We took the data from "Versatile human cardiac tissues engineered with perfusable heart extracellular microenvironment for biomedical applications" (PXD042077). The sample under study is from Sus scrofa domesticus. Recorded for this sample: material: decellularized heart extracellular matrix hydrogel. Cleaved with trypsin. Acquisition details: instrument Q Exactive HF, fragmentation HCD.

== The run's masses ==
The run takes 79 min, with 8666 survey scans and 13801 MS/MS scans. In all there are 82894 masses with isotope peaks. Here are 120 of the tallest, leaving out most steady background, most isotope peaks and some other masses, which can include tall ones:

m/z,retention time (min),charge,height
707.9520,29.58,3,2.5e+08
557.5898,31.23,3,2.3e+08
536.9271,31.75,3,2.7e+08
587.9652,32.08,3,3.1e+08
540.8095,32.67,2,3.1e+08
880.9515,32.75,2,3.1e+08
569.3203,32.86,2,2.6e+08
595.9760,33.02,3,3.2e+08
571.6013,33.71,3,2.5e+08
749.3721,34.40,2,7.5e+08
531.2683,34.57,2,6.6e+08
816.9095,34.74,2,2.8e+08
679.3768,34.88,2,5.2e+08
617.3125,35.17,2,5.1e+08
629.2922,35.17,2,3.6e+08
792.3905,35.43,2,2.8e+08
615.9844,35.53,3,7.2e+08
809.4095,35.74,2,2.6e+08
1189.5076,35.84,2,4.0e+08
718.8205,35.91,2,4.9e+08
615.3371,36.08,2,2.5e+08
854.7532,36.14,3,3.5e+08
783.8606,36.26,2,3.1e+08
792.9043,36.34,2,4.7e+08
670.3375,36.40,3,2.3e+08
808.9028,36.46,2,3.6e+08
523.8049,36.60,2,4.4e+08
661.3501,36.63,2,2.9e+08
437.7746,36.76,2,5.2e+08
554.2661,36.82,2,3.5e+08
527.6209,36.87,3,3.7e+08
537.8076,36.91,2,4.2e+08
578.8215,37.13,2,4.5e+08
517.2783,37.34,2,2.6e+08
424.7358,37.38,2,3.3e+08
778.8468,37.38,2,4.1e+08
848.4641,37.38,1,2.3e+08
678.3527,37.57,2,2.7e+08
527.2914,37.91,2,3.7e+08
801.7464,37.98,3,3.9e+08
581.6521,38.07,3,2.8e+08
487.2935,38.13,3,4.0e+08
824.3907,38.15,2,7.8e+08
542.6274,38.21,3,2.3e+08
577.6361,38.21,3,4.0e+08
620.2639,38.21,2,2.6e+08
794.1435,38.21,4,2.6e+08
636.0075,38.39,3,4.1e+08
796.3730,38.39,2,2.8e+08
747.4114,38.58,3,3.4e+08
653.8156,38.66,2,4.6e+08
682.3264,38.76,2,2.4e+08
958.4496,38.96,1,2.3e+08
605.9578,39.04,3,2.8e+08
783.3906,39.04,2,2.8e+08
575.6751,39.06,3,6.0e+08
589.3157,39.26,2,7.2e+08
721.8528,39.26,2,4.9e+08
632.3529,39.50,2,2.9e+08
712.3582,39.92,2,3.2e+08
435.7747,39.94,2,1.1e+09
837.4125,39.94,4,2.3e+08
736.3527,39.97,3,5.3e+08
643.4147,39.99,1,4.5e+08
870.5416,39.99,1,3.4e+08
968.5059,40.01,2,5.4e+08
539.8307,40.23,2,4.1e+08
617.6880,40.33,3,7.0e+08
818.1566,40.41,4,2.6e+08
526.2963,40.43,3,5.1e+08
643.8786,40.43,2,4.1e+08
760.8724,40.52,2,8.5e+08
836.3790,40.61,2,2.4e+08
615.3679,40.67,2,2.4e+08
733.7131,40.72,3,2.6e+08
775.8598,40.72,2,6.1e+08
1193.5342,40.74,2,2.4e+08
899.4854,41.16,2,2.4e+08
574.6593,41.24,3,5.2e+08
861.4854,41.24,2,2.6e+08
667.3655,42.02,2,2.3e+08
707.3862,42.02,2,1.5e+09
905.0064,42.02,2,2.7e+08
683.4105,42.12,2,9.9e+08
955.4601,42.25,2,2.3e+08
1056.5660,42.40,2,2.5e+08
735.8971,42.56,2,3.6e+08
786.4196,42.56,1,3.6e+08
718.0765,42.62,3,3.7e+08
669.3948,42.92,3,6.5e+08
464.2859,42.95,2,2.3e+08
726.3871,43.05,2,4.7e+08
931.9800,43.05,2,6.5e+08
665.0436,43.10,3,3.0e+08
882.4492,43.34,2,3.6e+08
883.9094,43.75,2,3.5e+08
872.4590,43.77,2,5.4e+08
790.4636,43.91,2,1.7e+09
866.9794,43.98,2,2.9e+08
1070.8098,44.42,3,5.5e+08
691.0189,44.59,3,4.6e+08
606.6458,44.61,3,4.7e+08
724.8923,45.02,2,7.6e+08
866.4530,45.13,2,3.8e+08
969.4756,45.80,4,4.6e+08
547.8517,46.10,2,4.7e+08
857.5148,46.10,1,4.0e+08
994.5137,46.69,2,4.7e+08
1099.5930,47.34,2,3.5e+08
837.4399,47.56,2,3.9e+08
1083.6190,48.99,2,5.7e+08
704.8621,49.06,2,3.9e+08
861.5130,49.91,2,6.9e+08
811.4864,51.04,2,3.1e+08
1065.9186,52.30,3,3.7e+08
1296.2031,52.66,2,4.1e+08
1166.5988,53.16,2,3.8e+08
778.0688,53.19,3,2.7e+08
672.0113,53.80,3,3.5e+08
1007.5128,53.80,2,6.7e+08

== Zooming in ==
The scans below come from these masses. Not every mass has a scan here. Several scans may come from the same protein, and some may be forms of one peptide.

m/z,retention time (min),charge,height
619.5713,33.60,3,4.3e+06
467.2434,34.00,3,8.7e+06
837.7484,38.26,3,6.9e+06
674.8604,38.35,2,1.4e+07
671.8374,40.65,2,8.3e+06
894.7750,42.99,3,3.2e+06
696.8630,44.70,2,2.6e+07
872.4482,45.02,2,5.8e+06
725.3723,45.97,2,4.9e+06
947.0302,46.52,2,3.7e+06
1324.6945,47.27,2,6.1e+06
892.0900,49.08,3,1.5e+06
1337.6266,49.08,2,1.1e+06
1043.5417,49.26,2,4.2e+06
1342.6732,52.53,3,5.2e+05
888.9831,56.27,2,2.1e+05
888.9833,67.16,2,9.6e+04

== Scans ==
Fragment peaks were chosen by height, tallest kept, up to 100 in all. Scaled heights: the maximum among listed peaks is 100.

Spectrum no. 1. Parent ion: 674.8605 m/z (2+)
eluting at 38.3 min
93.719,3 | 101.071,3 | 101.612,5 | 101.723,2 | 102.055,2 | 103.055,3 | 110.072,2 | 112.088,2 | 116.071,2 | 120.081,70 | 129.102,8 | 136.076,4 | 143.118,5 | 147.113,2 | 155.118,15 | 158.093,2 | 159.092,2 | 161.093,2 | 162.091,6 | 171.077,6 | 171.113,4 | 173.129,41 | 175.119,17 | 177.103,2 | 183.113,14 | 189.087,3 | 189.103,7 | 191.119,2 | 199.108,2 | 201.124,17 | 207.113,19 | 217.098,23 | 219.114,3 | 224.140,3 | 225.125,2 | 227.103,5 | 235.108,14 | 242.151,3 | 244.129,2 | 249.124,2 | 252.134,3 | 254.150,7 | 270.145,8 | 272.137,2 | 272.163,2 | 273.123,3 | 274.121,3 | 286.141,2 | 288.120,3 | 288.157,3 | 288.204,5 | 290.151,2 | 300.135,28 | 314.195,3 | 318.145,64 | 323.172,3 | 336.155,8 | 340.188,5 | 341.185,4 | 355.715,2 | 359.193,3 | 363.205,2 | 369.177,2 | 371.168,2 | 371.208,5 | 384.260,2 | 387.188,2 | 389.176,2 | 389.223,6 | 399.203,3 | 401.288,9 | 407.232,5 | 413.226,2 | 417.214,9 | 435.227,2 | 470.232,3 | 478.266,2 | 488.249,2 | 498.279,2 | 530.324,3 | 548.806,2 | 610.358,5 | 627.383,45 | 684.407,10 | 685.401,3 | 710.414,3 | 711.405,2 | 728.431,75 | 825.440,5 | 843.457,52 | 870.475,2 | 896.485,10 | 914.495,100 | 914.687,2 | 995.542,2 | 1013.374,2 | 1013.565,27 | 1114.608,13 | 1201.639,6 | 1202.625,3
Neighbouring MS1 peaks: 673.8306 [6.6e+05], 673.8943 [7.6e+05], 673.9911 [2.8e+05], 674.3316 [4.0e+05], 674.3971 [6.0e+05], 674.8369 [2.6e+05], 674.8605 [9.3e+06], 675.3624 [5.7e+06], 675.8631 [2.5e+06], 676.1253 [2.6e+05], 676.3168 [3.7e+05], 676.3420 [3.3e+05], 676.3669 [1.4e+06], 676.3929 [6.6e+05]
Proposed sequence: FSTVADTPELLR 0.99
From: Nebulin-related-anchoring protein (A0A8D0WAQ0)
Annotation: 102.055 is E immonium, 112.088 is R-NH3 immonium, 120.081 is F immonium, 143.118 is int. VA-CO, 158.093 is y1-NH3, 161.093 is int. ST-CO, 171.077 is int. ST-H2O, 171.113 is int. VA, 173.129 is int. TV-CO, 175.119 is y1, 183.113 is int. TV-H2O, 189.087 is int. ST, 199.108 is int. TP, 201.124 is int. TV, 207.113 is a2, 217.098 is b2-H2O, 227.103 is int. PE, 235.108 is b2, 254.150 is int. TVA-H2O, 270.145 is int. STV-H2O, 272.163 is int. TVA, 286.141 is int. VAD, 288.120 is int. ADT, 288.157 is int. STV, 288.204 is y2, 318.145 is b3-H2O, 336.155 is b3, 340.188 is int. PEL, 355.715 is y6-H2O^2, 359.193 is int. STVA, 384.260 is y3-NH3, 387.188 is int. TVAD, 401.288 is y3, 407.232 is a4, 413.226 is y7-H2O^2, 417.214 is b4-H2O, 435.227 is b4, 488.249 is b5-H2O, 498.279 is y9-H2O^2, 530.324 is y4, 548.806 is y10-H2O^2, 610.358 is y5-NH3, 627.383 is y5, 710.414 is y6-H2O, 711.405 is y6-NH3, 728.431 is y6, 825.440 is y7-H2O, 843.457 is y7, 896.485 is y8-H2O, 914.495 is y8, 1013.565 is y9, 1114.608 is y10, 1201.639 is y11

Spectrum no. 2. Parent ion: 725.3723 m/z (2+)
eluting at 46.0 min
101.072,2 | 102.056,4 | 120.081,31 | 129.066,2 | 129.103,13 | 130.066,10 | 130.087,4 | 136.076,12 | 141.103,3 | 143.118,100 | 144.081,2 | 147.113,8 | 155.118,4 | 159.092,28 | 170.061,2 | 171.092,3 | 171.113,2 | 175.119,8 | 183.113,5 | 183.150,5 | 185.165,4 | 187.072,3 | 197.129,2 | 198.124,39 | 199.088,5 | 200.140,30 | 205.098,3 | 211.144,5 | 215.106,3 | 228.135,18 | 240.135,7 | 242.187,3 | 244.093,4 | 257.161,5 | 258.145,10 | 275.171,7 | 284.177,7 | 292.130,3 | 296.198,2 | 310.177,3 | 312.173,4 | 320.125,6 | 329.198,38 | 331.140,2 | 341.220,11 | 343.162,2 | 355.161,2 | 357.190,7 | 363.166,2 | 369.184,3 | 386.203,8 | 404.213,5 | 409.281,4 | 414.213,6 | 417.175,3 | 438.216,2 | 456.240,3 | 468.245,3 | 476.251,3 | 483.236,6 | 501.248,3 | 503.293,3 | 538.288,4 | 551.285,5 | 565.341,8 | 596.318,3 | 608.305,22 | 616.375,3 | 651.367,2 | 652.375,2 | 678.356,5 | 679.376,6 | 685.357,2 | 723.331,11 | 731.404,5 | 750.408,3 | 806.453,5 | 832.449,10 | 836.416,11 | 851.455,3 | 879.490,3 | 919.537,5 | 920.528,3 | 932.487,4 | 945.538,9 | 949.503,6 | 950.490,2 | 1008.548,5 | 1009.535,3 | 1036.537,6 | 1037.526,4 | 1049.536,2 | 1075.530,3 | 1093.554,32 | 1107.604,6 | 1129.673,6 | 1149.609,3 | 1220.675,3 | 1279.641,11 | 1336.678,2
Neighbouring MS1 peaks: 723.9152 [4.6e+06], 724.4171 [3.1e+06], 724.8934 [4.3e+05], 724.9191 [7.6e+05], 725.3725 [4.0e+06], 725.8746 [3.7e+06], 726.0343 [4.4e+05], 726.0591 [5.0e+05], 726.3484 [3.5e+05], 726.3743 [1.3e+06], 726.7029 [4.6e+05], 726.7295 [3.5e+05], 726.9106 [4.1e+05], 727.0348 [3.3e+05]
Proposed sequence: (+57.02)-LWGSLLDGFEQK 0.90
From: EMI domain-containing protein (A0A8D1WEG5)
Annotation: 101.072 is Q immonium, 102.056 is E immonium, 120.081 is F immonium, 129.103 is y1-H2O, 130.087 is y1-NH3, 143.118 is a1, 147.113 is y1, 159.092 is W immonium, 171.113 is b1, 205.098 is int. GF, 257.161 is y2-H2O, 258.145 is y2-NH3, 275.171 is y2, 320.125 is int. DGF, 329.198 is a2, 331.140 is int. WGS, 357.190 is b2, 386.203 is y3-H2O, 404.213 is y3, 414.213 is b3, 483.236 is b4-H2O, 501.248 is b4, 551.285 is y4, 596.318 is b5-H2O, 608.305 is y5, 723.331 is y6, 836.416 is y7, 932.487 is y8-NH3, 949.503 is y8, 1036.537 is y9, 1075.530 is y10-H2O, 1093.554 is y10, 1279.641 is y11

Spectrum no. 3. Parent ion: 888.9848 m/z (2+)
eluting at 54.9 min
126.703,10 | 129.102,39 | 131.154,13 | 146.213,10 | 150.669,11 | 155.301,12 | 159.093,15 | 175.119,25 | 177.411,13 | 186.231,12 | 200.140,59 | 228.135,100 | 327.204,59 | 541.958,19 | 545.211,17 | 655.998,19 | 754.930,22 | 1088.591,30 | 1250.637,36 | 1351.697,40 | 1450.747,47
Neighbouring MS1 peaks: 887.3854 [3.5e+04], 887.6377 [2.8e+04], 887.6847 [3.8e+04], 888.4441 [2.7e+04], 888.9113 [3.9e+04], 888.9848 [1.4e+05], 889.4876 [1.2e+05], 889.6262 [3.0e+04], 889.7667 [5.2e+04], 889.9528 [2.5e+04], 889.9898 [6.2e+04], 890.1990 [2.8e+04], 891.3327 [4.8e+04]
Proposed sequence: NLVLLDLC(+57.02)FSSVTAPK 0.60
From: Olfactory receptor 4D2 (LOC100738790, A0A8D1B1K0), if the peptide is right
Annotation: 129.102 is y1-H2O, 200.140 is a2, 228.135 is b2, 327.204 is b3, 1088.591 is b9, 1450.747 is y13

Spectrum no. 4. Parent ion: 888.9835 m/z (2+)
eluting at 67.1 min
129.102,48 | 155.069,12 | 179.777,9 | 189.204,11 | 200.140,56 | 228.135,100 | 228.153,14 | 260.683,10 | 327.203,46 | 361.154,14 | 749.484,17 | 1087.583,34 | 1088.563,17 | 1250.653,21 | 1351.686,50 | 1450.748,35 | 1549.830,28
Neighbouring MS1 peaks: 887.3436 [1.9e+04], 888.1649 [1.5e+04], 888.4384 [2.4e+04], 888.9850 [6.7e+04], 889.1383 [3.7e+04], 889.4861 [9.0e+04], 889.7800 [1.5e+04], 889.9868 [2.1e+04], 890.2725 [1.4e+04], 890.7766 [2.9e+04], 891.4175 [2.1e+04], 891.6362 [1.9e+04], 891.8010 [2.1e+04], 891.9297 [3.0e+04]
Proposed sequence: NLVLLDLC(+57.02)FSSVTAPK 0.60
From: Olfactory receptor 4D2 (LOC100738790, A0A8D1B1K0), if the peptide is right
Annotation: 129.102 is y1-H2O, 200.140 is a2, 228.135 is b2, 327.203 is b3, 1450.748 is y13, 1549.830 is y14

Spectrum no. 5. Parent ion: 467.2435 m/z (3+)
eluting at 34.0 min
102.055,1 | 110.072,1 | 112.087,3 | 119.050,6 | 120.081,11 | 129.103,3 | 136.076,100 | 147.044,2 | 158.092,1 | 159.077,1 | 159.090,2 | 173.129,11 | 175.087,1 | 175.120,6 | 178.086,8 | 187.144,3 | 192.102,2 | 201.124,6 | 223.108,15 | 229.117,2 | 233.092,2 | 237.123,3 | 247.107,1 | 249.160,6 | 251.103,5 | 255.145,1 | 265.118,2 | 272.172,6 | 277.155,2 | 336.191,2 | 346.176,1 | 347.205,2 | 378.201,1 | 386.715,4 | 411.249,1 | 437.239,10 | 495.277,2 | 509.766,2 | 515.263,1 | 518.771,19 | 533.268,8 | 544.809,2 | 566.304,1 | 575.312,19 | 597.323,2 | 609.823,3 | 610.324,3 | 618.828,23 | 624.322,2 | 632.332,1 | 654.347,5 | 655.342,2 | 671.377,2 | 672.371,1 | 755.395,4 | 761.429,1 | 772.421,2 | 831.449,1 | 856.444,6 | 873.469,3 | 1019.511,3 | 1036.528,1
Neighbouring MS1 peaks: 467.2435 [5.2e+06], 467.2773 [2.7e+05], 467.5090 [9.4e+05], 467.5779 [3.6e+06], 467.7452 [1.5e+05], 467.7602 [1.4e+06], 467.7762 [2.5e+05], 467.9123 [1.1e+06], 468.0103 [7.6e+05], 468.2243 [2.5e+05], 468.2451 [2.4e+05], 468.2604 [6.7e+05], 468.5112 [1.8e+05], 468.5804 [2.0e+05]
Proposed sequence: YSLYTTGWRPR 0.99
From: EMI domain-containing protein (A0A8D1WEG5)
Annotation: 112.087 is R-NH3 immonium, 136.076 is Y immonium, 158.092 is y1-NH3, 159.077 is int. TG, 159.090 is W immonium, 173.129 is int. SL-CO, 175.120 is y1, 201.124 is int. SL, 223.108 is a2, 233.092 is b2-H2O, 237.123 is int. YT-CO, 247.107 is int. YT-H2O, 249.160 is int. LY-CO, 251.103 is b2, 255.145 is y2-NH3, 265.118 is int. YT, 272.172 is y2, 277.155 is int. LY, 336.191 is y5^2, 346.176 is b3-H2O, 378.201 is y6-NH3^2, 386.715 is y6^2, 411.249 is y3-NH3, 437.239 is y7^2, 509.766 is y8-H2O^2, 518.771 is y8^2, 566.304 is y9-H2O^2, 575.312 is y9^2, 597.323 is y4-NH3, 609.823 is y10-H2O^2, 610.324 is y10-H2O^2 iso1, 618.828 is y10^2, 654.347 is y5-NH3, 671.377 is y5, 755.395 is y6-NH3, 772.421 is y6, 856.444 is y7-NH3, 873.469 is y7, 1019.511 is y8-NH3, 1036.528 is y8

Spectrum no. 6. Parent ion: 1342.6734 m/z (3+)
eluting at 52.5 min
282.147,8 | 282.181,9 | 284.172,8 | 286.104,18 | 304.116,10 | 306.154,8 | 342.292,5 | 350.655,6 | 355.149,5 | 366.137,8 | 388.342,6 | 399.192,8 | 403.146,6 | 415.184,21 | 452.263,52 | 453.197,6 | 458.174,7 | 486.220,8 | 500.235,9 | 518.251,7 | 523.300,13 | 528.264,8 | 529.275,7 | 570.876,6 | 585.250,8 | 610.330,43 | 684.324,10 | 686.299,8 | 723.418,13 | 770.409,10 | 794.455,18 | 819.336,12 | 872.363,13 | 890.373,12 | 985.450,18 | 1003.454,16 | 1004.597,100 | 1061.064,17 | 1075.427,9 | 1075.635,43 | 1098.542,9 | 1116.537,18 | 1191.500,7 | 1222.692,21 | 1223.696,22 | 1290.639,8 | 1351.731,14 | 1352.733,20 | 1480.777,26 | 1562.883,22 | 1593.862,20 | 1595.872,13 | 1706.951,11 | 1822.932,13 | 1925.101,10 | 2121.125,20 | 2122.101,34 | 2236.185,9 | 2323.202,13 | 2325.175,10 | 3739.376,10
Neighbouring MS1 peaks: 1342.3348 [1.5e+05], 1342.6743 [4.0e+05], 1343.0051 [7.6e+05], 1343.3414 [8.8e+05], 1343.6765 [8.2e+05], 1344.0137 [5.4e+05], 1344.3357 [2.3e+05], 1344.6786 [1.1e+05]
Proposed sequence: TDSLTGEDALIDC(+57.02)SLLSNPTTDLLEEFAPIAISAPAHK 0.99
From: AP2-associated protein kinase 1 (A0A8D0S723)
Annotation: 282.181 is int. API, 284.172 is y2, 286.104 is b3-H2O, 304.116 is b3, 306.154 is int. PAH, 399.192 is b4-H2O, 403.146 is int. TGED, 415.184 is int. PTTD, 452.263 is y4, 500.235 is b5-H2O, 518.251 is b5, 523.300 is y5, 528.264 is int. PTTDL, 610.330 is y6, 686.299 is b7-H2O, 723.418 is y7, 794.455 is y8, 819.336 is b8, 872.363 is b9-H2O, 890.373 is b9, 985.450 is b10-H2O, 1003.454 is b10, 1004.597 is y10, 1061.064 is y20^2, 1075.635 is y11, 1098.542 is b11-H2O, 1116.537 is b11, 1222.692 is y12, 1223.696 is y12 iso1, 1351.731 is y13, 1352.733 is y13 iso1, 1480.777 is y14, 1593.862 is y15, 1706.951 is y16, 2121.125 is y20

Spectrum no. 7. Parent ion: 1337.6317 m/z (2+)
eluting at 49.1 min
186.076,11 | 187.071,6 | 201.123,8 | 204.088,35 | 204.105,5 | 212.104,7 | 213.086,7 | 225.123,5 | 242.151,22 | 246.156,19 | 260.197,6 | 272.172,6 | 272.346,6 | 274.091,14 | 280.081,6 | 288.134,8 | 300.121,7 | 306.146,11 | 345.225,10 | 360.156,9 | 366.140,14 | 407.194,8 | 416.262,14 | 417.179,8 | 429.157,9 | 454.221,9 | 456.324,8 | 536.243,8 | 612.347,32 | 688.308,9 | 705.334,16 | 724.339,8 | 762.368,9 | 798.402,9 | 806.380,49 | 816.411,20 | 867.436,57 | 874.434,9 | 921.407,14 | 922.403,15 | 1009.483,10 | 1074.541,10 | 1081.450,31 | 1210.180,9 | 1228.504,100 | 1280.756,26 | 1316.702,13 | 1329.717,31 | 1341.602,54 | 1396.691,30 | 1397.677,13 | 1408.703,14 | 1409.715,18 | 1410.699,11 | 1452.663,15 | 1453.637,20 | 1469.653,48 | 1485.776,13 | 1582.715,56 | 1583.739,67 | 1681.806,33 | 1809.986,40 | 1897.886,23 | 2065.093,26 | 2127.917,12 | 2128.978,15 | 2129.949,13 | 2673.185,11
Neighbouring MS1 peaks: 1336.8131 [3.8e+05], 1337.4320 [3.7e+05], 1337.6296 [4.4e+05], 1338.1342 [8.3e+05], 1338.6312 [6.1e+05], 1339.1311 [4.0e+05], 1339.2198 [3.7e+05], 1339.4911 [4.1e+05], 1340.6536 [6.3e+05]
Proposed sequence: LQTGFTESEVLQIFC(+57.02)DTC(+57.02)EAVAR 0.99
From: AP2-associated protein kinase 1 (A0A8D0S723)
Annotation: 225.123 is b2-NH3, 242.151 is b2, 246.156 is y2, 288.134 is int. TGF-H2O, 306.146 is int. TGF, 345.225 is y3, 407.194 is int. TGFT, 416.262 is y4, 688.308 is y6-NH3, 705.334 is y6, 806.380 is y7, 921.407 is y8, 922.403 is y8 iso1, 1081.450 is y9, 1228.504 is y10, 1341.602 is y11, 1469.653 is y12, 1582.715 is y13, 1681.806 is y14, 1897.886 is y16, 2129.949 is b18

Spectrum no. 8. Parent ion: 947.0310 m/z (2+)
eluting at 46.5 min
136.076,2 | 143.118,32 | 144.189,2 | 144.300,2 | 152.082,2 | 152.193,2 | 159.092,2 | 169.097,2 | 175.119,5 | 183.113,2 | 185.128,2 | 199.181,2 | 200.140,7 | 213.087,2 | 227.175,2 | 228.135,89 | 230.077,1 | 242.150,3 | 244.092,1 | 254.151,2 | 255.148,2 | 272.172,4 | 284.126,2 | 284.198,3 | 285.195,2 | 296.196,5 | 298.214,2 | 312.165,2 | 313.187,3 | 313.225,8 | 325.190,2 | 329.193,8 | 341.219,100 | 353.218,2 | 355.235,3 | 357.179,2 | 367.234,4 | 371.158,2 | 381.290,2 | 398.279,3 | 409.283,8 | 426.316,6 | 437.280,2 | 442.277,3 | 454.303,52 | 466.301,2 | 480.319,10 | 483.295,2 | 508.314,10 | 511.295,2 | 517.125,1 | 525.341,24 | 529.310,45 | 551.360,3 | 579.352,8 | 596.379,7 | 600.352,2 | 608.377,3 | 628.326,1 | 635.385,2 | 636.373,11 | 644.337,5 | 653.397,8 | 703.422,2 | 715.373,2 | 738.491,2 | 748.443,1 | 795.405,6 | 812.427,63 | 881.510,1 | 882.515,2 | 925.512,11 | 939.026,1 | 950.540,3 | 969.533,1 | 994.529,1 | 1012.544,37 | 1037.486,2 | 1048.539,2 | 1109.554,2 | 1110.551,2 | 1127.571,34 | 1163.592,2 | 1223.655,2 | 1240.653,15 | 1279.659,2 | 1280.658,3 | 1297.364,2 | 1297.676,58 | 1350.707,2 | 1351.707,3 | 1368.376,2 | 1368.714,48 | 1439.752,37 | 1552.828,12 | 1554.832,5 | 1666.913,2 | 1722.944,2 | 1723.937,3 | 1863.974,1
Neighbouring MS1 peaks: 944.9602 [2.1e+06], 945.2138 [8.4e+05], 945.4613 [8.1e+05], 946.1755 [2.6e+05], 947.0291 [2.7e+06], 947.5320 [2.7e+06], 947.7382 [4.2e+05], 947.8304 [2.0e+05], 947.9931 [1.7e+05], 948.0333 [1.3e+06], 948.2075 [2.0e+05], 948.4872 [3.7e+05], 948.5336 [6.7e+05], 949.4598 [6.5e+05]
Proposed sequence: (+57.02)-LGLLAAGLDSLPADSLGPR 0.80
From: EMI domain-containing protein (A0A8D1WEG5), if the peptide is right
Annotation: 143.118 is a1, 169.097 is int. PA, 175.119 is y1, 185.128 is int. LA, 199.181 is int. LL-CO, 200.140 is a2, 227.175 is int. LL, 228.135 is b2, 242.150 is int. AGL, 255.148 is y2-NH3, 272.172 is y2, 284.126 is int. PAD, 284.198 is int. GLL, 298.214 is int. LLA, 312.165 is y3-NH3, 313.187 is int. LAAG, 313.225 is a3, 329.193 is y3, 341.219 is b3, 355.235 is int. GLLA, 357.179 is int. AGLD, 371.158 is int. PADS, 442.277 is y4, 454.303 is b4, 511.295 is y5-H2O, 525.341 is b5, 529.310 is y5, 596.379 is b6, 635.385 is b7-H2O, 644.337 is y6, 653.397 is b7, 715.373 is y7, 795.405 is y8-NH3, 812.427 is y8, 881.510 is b9, 925.512 is y9, 950.540 is b10-H2O, 994.529 is y10-H2O, 1012.544 is y10, 1109.554 is y11-H2O, 1110.551 is y11-NH3, 1127.571 is y11, 1240.653 is y12, 1279.659 is y13-H2O, 1280.658 is y13-NH3, 1297.676 is y13, 1350.707 is y14-H2O, 1368.714 is y14, 1439.752 is y15, 1552.828 is y16, 1722.944 is y18, 1723.937 is y18 iso1

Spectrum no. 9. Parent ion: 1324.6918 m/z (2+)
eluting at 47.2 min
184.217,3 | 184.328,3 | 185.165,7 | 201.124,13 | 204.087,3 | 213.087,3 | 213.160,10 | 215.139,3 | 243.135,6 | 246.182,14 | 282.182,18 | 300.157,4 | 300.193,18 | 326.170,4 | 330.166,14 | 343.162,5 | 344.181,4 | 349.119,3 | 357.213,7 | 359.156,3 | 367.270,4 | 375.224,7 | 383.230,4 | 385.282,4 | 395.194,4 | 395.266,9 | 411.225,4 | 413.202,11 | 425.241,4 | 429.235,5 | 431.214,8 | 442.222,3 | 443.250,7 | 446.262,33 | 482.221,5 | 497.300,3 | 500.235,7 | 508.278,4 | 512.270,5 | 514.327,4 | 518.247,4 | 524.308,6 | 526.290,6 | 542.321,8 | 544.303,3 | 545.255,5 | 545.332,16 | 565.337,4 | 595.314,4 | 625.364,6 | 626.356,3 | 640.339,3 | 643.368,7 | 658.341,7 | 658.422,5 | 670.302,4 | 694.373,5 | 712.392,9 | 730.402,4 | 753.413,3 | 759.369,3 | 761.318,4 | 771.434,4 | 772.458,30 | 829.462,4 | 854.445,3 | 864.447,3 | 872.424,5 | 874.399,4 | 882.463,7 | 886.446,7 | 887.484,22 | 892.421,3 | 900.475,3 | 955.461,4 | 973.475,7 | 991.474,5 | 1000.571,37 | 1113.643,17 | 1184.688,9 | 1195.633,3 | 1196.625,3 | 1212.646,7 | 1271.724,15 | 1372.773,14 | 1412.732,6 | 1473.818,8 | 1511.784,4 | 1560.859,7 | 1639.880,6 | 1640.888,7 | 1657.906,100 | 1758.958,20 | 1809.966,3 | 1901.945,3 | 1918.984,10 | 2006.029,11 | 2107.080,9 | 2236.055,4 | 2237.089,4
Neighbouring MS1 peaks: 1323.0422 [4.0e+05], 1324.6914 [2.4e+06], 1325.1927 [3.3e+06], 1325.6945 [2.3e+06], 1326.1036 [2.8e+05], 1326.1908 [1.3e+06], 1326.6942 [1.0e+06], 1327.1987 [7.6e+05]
Proposed sequence: LVSLETSC(+57.02)TPSTTSAILDNLVAEVK 0.99
From: EMI domain-containing protein (A0A8D1WEG5)
Annotation: 185.165 is a2, 201.124 is int. SL, 213.160 is b2, 215.139 is int. LE-CO, 243.135 is int. LE, 246.182 is y2, 282.182 is b3-H2O, 300.157 is int. VAE, 300.193 is b3, 326.170 is int. LET-H2O, 330.166 is int. SLE, 343.162 is int. LDN, 344.181 is int. LET, 349.119 is int. TSC(+57.02), 357.213 is y3-H2O, 375.224 is y3, 395.266 is b4-H2O, 429.235 is y4-NH3, 431.214 is int. SLET, 446.262 is y4, 514.327 is a5, 524.308 is b5-H2O, 542.321 is b5, 545.255 is int. PSTTSA, 545.332 is y5, 625.364 is b6-H2O, 643.368 is b6, 658.422 is y6, 712.392 is b7-H2O, 730.402 is b7, 772.458 is y7, 829.462 is y16^2, 872.424 is b8-H2O, 887.484 is y8, 973.475 is b9-H2O, 991.474 is b9, 1000.571 is y9, 1113.643 is y10, 1184.688 is y11, 1271.724 is y12, 1372.773 is y13, 1473.818 is y14, 1560.859 is y15, 1639.880 is y16-H2O, 1640.888 is y16-NH3, 1657.906 is y16, 1758.958 is y17, 1901.945 is y18-NH3, 1918.984 is y18, 2006.029 is y19, 2107.080 is y20

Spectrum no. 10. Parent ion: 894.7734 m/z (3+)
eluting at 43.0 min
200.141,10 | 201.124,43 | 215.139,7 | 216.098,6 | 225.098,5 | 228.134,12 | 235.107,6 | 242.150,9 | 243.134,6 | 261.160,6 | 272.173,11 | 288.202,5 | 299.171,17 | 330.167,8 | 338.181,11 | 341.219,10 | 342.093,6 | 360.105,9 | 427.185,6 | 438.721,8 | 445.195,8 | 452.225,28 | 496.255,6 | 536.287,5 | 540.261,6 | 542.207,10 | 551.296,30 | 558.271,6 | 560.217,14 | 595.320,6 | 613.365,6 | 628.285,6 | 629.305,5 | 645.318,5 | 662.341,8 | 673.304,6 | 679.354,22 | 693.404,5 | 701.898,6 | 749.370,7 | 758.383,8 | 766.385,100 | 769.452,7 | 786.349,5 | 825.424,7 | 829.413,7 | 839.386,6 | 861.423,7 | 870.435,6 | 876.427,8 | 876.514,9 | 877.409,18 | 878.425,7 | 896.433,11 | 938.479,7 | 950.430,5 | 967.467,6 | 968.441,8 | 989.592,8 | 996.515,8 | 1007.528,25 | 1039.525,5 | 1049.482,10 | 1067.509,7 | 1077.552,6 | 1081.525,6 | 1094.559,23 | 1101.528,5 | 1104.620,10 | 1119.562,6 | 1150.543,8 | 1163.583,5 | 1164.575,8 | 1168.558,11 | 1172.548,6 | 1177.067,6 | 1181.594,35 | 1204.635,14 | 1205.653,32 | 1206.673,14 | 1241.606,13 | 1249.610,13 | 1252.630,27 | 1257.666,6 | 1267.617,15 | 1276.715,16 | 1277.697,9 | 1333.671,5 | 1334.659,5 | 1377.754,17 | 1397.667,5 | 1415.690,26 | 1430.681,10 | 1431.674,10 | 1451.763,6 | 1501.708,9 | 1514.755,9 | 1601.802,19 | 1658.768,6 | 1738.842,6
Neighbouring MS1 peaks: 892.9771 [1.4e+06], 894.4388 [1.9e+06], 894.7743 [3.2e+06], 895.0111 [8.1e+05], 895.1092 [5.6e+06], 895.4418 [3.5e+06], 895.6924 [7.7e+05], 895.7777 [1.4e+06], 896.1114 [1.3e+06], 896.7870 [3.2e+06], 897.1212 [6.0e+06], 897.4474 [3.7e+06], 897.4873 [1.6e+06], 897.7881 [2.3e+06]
Proposed sequence: SLEDDISLAHSVYASSLQSQVNYR 0.99
From: Nebulin-related-anchoring protein (A0A8D0WAQ0)
Annotation: 200.141 is int. QV-CO, 201.124 is b2, 215.139 is int. LE-CO, 216.098 is int. QS, 225.098 is int. HS, 228.134 is int. QV, 235.107 is int. YA, 242.150 is int. LQ, 243.134 is int. LE, 330.167 is b3, 338.181 is y2, 342.093 is int. EDD-H2O, 360.105 is int. EDD, 427.185 is b4-H2O, 438.721 is y7-H2O^2, 445.195 is b4, 452.225 is y3, 542.207 is b5-H2O, 551.296 is y4, 560.217 is b5, 673.304 is b6, 679.354 is y5, 766.385 is y6, 861.423 is y15-NH3^2, 876.427 is y7-H2O, 877.409 is y7-NH3, 896.433 is y16-H2O^2, 1007.528 is y8, 1081.525 is b10, 1094.559 is y9, 1119.562 is y20^2, 1150.543 is b11-H2O, 1163.583 is y10-H2O, 1164.575 is y10-NH3, 1168.558 is b11, 1177.067 is y21^2, 1181.594 is y10, 1241.606 is y22^2, 1249.610 is b12-H2O, 1252.630 is y11, 1267.617 is b12, 1397.667 is y12-H2O, 1415.690 is y12, 1430.681 is b13, 1431.674 is b13 iso1, 1501.708 is b14, 1514.755 is y13, 1601.802 is y14, 1738.842 is y15

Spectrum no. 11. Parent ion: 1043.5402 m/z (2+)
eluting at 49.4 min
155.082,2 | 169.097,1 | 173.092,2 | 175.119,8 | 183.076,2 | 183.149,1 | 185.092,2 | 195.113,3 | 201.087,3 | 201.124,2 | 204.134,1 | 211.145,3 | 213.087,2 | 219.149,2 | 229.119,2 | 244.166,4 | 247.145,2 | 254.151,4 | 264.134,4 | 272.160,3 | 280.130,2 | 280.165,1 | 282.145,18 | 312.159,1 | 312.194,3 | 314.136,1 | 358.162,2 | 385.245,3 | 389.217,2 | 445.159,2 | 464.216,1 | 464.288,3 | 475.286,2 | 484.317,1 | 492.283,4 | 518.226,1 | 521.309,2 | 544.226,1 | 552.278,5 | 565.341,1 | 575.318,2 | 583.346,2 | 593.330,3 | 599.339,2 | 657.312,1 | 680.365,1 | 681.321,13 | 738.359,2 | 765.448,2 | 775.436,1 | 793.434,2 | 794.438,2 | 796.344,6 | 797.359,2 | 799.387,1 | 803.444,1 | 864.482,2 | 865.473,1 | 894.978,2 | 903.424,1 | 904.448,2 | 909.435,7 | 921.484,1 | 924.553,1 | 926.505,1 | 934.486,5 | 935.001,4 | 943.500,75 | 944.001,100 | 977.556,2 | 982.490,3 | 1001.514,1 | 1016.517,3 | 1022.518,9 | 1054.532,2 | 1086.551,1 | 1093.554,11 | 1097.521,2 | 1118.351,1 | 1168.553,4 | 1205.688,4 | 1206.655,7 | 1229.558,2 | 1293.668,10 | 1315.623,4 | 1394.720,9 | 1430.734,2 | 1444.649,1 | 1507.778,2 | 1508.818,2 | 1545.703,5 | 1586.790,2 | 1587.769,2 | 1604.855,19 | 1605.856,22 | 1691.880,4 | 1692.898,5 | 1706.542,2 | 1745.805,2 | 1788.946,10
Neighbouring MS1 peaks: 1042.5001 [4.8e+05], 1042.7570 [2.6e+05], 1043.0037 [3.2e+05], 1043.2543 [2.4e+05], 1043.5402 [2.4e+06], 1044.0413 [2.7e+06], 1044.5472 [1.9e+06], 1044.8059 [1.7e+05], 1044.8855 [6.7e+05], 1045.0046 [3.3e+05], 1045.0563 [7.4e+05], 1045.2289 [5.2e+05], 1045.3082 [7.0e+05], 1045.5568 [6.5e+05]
Proposed sequence: EAPPSPLTSLALLDEYVDR 0.99
From: EMI domain-containing protein (A0A8D1WEG5)
Annotation: 169.097 is int. AP, 173.092 is a2, 175.119 is y1, 183.076 is b2-H2O, 183.149 is int. PL-CO, 185.092 is int. PS, 195.113 is int. PP, 201.087 is b2, 201.124 is int. SL, 211.145 is int. PL, 229.119 is int. LD, 254.151 is int. SLA-H2O, 264.134 is int. PPS-H2O, 272.160 is int. SLA, 280.130 is b3-H2O, 282.145 is int. PPS, 312.194 is int. PLT, 358.162 is int. LDE, 385.245 is int. SLAL, 389.217 is y3, 464.216 is b5-H2O, 492.283 is int. PPSPL, 552.278 is y4, 583.346 is int. PLTSLA, 593.330 is int. PPSPLT, 681.321 is y5, 796.344 is y6, 894.978 is y16^2, 909.435 is y7, 934.486 is y17-H2O^2, 943.500 is y17^2, 944.001 is y17^2 iso1, 1022.518 is y8, 1093.554 is y9, 1293.668 is y11, 1394.720 is y12, 1604.855 is y14, 1605.856 is y14 iso1, 1691.880 is y15, 1788.946 is y16

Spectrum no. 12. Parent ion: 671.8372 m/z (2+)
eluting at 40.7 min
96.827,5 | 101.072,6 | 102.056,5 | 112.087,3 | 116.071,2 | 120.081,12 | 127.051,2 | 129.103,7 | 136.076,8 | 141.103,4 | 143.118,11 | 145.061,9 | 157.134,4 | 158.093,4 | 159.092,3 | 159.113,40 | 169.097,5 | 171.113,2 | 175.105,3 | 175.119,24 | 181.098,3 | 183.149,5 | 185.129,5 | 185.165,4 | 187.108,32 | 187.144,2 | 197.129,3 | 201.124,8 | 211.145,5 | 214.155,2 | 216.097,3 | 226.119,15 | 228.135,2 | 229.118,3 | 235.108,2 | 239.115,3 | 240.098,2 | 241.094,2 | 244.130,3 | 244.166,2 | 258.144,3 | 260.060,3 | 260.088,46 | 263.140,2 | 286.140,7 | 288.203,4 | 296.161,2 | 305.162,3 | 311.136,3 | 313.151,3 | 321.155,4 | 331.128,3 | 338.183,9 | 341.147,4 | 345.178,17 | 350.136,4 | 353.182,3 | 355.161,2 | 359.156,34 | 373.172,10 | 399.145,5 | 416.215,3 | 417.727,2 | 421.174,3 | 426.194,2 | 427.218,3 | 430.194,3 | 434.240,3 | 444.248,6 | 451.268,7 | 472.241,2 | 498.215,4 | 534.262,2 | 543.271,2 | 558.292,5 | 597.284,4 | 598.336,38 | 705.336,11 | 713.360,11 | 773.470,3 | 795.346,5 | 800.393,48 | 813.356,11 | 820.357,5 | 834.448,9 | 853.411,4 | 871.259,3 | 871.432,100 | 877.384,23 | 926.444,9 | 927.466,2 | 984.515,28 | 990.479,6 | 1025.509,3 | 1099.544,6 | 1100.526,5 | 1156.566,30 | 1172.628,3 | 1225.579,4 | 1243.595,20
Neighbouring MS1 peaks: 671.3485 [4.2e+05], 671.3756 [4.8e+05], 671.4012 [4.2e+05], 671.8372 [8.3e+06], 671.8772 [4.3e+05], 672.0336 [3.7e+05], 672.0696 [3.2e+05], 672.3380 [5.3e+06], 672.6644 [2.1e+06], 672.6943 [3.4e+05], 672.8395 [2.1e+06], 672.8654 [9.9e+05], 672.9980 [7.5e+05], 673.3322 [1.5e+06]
Proposed sequence: VSGDIASDFLYR 0.99
From: Nebulin-related-anchoring protein (A0A8D0WAQ0)
Annotation: 112.087 is R-NH3 immonium, 120.081 is F immonium, 127.051 is int. SG-H2O, 136.076 is Y immonium, 145.061 is int. SG, 157.134 is int. IA-CO, 158.093 is y1-NH3, 159.113 is a2, 169.097 is b2-H2O, 175.119 is y1, 185.129 is int. IA, 187.108 is b2, 201.124 is int. DI-CO, 226.119 is b3-H2O, 229.118 is int. DI, 244.130 is b3, 260.088 is int. SGD, 286.140 is int. GDI, 321.155 is y2-NH3, 338.183 is y2, 341.147 is b4-H2O, 350.136 is int. SDF, 359.156 is b4, 373.172 is int. SGDI, 421.174 is int. ASDF, 427.218 is y7-H2O^2, 434.240 is y3-NH3, 444.248 is a5, 451.268 is y3, 472.241 is b5, 598.336 is y4, 713.360 is y5, 800.393 is y6, 871.432 is y7, 984.515 is y8, 1099.544 is y9, 1156.566 is y10, 1225.579 is y11-H2O, 1243.595 is y11

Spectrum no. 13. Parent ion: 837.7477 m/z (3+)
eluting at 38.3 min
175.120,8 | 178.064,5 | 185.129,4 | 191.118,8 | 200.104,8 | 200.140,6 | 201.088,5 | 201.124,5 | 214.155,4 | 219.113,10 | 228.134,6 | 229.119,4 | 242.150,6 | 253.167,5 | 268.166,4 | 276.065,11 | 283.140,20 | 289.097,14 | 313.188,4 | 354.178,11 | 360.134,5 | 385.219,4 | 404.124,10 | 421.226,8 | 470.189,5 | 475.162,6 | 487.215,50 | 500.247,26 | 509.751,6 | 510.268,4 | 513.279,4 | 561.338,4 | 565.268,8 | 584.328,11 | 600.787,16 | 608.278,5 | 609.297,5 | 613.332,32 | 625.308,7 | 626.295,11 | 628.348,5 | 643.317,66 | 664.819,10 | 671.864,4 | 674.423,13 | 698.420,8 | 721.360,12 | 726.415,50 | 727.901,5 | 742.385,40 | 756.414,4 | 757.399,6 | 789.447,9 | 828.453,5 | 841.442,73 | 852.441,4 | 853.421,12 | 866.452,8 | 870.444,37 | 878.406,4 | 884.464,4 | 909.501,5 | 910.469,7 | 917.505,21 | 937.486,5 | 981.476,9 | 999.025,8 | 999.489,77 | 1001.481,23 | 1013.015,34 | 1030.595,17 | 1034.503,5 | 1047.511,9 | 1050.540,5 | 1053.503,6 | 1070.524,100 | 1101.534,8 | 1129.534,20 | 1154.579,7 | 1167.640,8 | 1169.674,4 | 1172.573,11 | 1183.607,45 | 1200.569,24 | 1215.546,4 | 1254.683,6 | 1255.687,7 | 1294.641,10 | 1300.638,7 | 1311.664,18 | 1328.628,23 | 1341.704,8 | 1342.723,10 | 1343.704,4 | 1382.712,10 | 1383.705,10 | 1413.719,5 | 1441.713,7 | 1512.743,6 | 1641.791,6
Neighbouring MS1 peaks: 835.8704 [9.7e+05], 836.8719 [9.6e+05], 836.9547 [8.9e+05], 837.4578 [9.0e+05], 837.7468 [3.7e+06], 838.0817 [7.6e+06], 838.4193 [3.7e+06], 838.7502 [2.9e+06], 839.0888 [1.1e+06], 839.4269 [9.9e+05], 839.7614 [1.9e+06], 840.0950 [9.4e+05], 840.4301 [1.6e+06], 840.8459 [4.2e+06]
Proposed sequence: LRDDLLDC(+57.02)QAQLAEQVRPGQAD 0.99
From: EMI domain-containing protein (A0A8D1WEG5)
Annotation: 185.129 is int. LA, 200.104 is int. QA, 200.140 is int. QV-CO, 201.088 is int. AE, 201.124 is int. DL-CO, 214.155 is int. QL-CO, 228.134 is int. QV, 229.119 is int. DL, 242.150 is int. QL, 253.167 is b2-NH3, 276.065 is int. DC(+57.02), 283.140 is int. PGQ, 289.097 is int. C(+57.02)Q, 313.188 is int. AQL, 354.178 is int. PGQA, 360.134 is int. C(+57.02)QA, 385.219 is b3, 404.124 is int. DC(+57.02)Q, 421.226 is b7^2, 470.189 is y5-NH3, 475.162 is int. DC(+57.02)QA, 487.215 is y5, 500.247 is b4, 513.279 is int. EQVR, 565.268 is b9^2, 600.787 is b10^2, 613.332 is b5, 625.308 is y6-H2O, 626.295 is y6-NH3, 643.317 is y6, 664.819 is b11^2, 698.420 is a6, 721.360 is b12^2, 726.415 is b6, 742.385 is y7, 841.442 is b7, 852.441 is y8-H2O, 853.421 is y8-NH3, 870.444 is y8, 981.476 is y9-H2O, 999.489 is y9, 1001.481 is b8, 1013.015 is b17^2, 1053.503 is y10-NH3, 1070.524 is y10, 1101.534 is a9, 1129.534 is b9, 1172.573 is a10, 1183.607 is y11, 1200.569 is b10, 1294.641 is y12-NH3, 1300.638 is a11, 1311.664 is y12, 1328.628 is b11, 1382.712 is y13, 1383.705 is y13 iso1, 1413.719 is a12, 1441.713 is b12, 1512.743 is b13, 1641.791 is b14

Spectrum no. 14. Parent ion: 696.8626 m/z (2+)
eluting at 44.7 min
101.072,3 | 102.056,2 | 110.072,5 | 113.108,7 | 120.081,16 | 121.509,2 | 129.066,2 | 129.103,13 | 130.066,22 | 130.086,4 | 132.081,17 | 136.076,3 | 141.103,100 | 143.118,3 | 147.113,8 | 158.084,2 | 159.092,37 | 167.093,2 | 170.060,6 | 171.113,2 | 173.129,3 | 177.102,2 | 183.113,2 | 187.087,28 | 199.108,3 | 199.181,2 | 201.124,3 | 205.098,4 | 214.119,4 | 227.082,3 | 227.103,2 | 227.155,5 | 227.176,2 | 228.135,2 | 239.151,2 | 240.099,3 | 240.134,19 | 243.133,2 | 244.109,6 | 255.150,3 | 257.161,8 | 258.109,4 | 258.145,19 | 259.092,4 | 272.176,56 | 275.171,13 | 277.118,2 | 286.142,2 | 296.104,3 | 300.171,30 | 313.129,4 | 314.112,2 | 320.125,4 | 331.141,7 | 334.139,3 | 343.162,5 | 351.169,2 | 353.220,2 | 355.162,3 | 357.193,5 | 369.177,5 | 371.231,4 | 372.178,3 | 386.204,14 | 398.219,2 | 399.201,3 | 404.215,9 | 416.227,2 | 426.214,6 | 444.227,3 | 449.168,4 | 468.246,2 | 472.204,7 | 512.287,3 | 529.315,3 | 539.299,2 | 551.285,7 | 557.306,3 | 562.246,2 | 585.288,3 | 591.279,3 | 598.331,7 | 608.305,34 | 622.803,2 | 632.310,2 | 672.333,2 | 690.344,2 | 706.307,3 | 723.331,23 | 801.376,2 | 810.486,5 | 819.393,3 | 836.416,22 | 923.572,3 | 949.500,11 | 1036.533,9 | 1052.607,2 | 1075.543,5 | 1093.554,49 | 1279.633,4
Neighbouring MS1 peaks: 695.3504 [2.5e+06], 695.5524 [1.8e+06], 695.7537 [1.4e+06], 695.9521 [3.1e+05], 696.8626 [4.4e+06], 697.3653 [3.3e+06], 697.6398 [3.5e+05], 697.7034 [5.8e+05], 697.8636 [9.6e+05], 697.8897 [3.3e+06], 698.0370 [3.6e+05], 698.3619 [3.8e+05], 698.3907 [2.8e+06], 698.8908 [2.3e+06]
Relative to scan 2, the neutral mass is about 57.02 Da lighter. Shared peaks include that scan's y4, y5, y6, y7, y8, y9, y10 and y11. Moved by the same mass: that scan's b2 to 300.171, b3 to 357.193, b4 to 444.227.
Proposed sequence: LWGSLLDGFEQK 0.99
From: EMI domain-containing protein (A0A8D1WEG5)
Annotation: 101.072 is Q immonium, 102.056 is E immonium, 120.081 is F immonium, 129.103 is y1-H2O, 130.086 is y1-NH3, 147.113 is y1, 159.092 is W immonium, 173.129 is int. SL-CO, 177.102 is int. GF-CO, 183.113 is int. SL-H2O, 199.181 is int. LL-CO, 201.124 is int. SL, 205.098 is int. GF, 227.176 is int. LL, 240.099 is int. EQ-H2O, 244.109 is int. WG, 257.161 is y2-H2O, 258.109 is int. EQ, 258.145 is y2-NH3, 272.176 is a2, 275.171 is y2, 277.118 is int. FE, 286.142 is int. LDG, 300.171 is b2, 313.129 is int. WGS-H2O, 320.125 is int. DGF, 331.141 is int. WGS, 334.139 is int. GFE, 357.193 is b3, 371.231 is int. GSLL, 386.204 is y3-H2O, 404.215 is y3, 416.227 is a4, 426.214 is b4-H2O, 444.227 is b4, 449.168 is int. DGFE, 529.315 is a5, 539.299 is b5-H2O, 551.285 is y4, 557.306 is b5, 591.279 is y5-NH3, 608.305 is y5, 706.307 is y6-NH3, 723.331 is y6, 819.393 is y7-NH3, 836.416 is y7, 949.500 is y8, 1036.533 is y9, 1075.543 is y10-H2O, 1093.554 is y10, 1279.633 is y11

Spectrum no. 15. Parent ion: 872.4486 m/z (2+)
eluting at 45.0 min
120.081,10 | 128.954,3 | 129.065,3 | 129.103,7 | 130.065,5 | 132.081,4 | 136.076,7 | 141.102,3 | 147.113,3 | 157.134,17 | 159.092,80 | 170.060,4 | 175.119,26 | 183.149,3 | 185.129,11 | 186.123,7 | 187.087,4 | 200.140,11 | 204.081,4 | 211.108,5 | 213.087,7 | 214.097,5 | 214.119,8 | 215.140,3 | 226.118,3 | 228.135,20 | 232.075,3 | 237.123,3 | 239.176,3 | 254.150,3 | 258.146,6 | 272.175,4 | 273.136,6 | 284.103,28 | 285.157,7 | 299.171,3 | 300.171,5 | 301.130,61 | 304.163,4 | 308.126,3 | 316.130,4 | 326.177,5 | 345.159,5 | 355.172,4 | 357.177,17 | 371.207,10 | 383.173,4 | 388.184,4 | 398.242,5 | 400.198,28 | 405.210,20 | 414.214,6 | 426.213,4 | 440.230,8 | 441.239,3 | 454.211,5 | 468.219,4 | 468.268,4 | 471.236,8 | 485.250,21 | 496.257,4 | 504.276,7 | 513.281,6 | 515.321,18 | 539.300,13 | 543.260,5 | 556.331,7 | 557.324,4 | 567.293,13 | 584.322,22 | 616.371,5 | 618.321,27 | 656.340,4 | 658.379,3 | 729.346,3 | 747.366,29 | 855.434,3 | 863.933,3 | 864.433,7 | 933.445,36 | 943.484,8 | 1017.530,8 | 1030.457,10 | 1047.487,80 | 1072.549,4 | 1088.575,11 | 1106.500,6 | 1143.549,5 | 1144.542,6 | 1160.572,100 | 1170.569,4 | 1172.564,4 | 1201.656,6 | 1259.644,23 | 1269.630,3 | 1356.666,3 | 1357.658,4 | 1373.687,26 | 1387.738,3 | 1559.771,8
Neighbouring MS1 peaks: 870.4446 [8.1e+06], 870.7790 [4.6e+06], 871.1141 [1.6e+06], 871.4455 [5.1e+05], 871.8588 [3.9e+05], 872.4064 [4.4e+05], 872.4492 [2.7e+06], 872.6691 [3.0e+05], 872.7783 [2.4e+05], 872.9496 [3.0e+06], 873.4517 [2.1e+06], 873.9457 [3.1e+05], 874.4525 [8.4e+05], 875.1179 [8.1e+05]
Proposed sequence: AIWNVINWENVTER 0.99
From: Superoxide dismutase [Mn], mitochondrial (A0A8D1ST60)
Annotation: 157.134 is a2, 159.092 is W immonium, 175.119 is y1, 185.129 is b2, 186.123 is int. NV-CO, 200.140 is int. IN-CO, 214.119 is int. NV, 228.135 is int. IN, 272.175 is int. IW-CO, 273.136 is int. WN-CO, 300.171 is int. IW, 301.130 is int. WN, 304.163 is y2, 316.130 is int. WE, 371.207 is b3, 388.184 is y3-NH3, 400.198 is int. WNV, 405.210 is y3, 414.214 is int. IWN, 468.219 is b4-NH3, 485.250 is b4, 504.276 is y4, 513.281 is int. IWNV, 543.260 is int. INWE, 567.293 is b5-NH3, 584.322 is b5, 618.321 is y5, 729.346 is y6-H2O, 747.366 is y6, 863.933 is precursor-NH3^2, 864.433 is precursor-NH3^2 iso1, 933.445 is y7, 1030.457 is y8-NH3, 1047.487 is y8, 1143.549 is y9-NH3, 1160.572 is y9, 1259.644 is y10, 1356.666 is y11-NH3, 1357.658 is y11-NH3 iso1, 1373.687 is y11, 1559.771 is y12

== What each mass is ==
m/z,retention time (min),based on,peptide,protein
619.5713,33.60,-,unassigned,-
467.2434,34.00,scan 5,YSLYTTGWRPR,EMI domain-containing protein (A0A8D1WEG5)
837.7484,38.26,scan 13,LRDDLLDC(+57.02)QAQLAEQVRPGQAD,EMI domain-containing protein (A0A8D1WEG5)
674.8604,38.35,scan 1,FSTVADTPELLR,Nebulin-related-anchoring protein (A0A8D0WAQ0)
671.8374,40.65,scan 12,VSGDIASDFLYR,Nebulin-related-anchoring protein (A0A8D0WAQ0)
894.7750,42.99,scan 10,SLEDDISLAHSVYASSLQSQVNYR,Nebulin-related-anchoring protein (A0A8D0WAQ0)
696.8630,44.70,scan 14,LWGSLLDGFEQK,EMI domain-containing protein (A0A8D1WEG5)
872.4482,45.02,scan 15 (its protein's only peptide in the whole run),AIWNVINWENVTER,"Superoxide dismutase [Mn], mitochondrial (A0A8D1ST60) (rests on one peptide)"
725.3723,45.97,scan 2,(+57.02)-LWGSLLDGFEQK,EMI domain-containing protein (A0A8D1WEG5)
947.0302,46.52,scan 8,(+57.02)-LGLLAAGLDSLPADSLGPR (uncertain),"EMI domain-containing protein (A0A8D1WEG5), if the peptide is right"
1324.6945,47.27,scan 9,LVSLETSC(+57.02)TPSTTSAILDNLVAEVK,EMI domain-containing protein (A0A8D1WEG5)
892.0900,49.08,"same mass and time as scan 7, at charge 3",LQTGFTESEVLQIFC(+57.02)DTC(+57.02)EAVAR,AP2-associated protein kinase 1 (A0A8D0S723)
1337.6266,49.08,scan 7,LQTGFTESEVLQIFC(+57.02)DTC(+57.02)EAVAR,AP2-associated protein kinase 1 (A0A8D0S723)
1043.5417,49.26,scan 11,EAPPSPLTSLALLDEYVDR,EMI domain-containing protein (A0A8D1WEG5)
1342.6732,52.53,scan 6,TDSLTGEDALIDC(+57.02)SLLSNPTTDLLEEFAPIAISAPAHK,AP2-associated protein kinase 1 (A0A8D0S723)
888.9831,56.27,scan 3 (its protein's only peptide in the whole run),NLVLLDLC(+57.02)FSSVTAPK (uncertain),"Olfactory receptor 4D2 (A0A8D1B1K0), if the peptide is right (rests on one peptide)"
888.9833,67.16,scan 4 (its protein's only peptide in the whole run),NLVLLDLC(+57.02)FSSVTAPK (uncertain),"Olfactory receptor 4D2 (A0A8D1B1K0), if the peptide is right (rests on one peptide)"

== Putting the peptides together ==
- Scans 1, 10 and 12: 3 peptides of Nebulin-related-anchoring protein (A0A8D0WAQ0). These scans cover residues 203-214, 1080-1103 and 1297-1308 of its 1727 residues.
- Scans 2, 5, 9, 11, 13 and 14: 5 peptides of EMI domain-containing protein (A0A8D1WEG5). These scans cover residues 39-49, 288-306, 311-322, 514-538 and 745-766 of its 766 residues. Scan 8 may belong here too.
- Scans 6 and 7: 2 peptides of AP2-associated protein kinase 1 (A0A8D0S723). These scans cover residues 142-164 and 866-903 of its 1317 residues.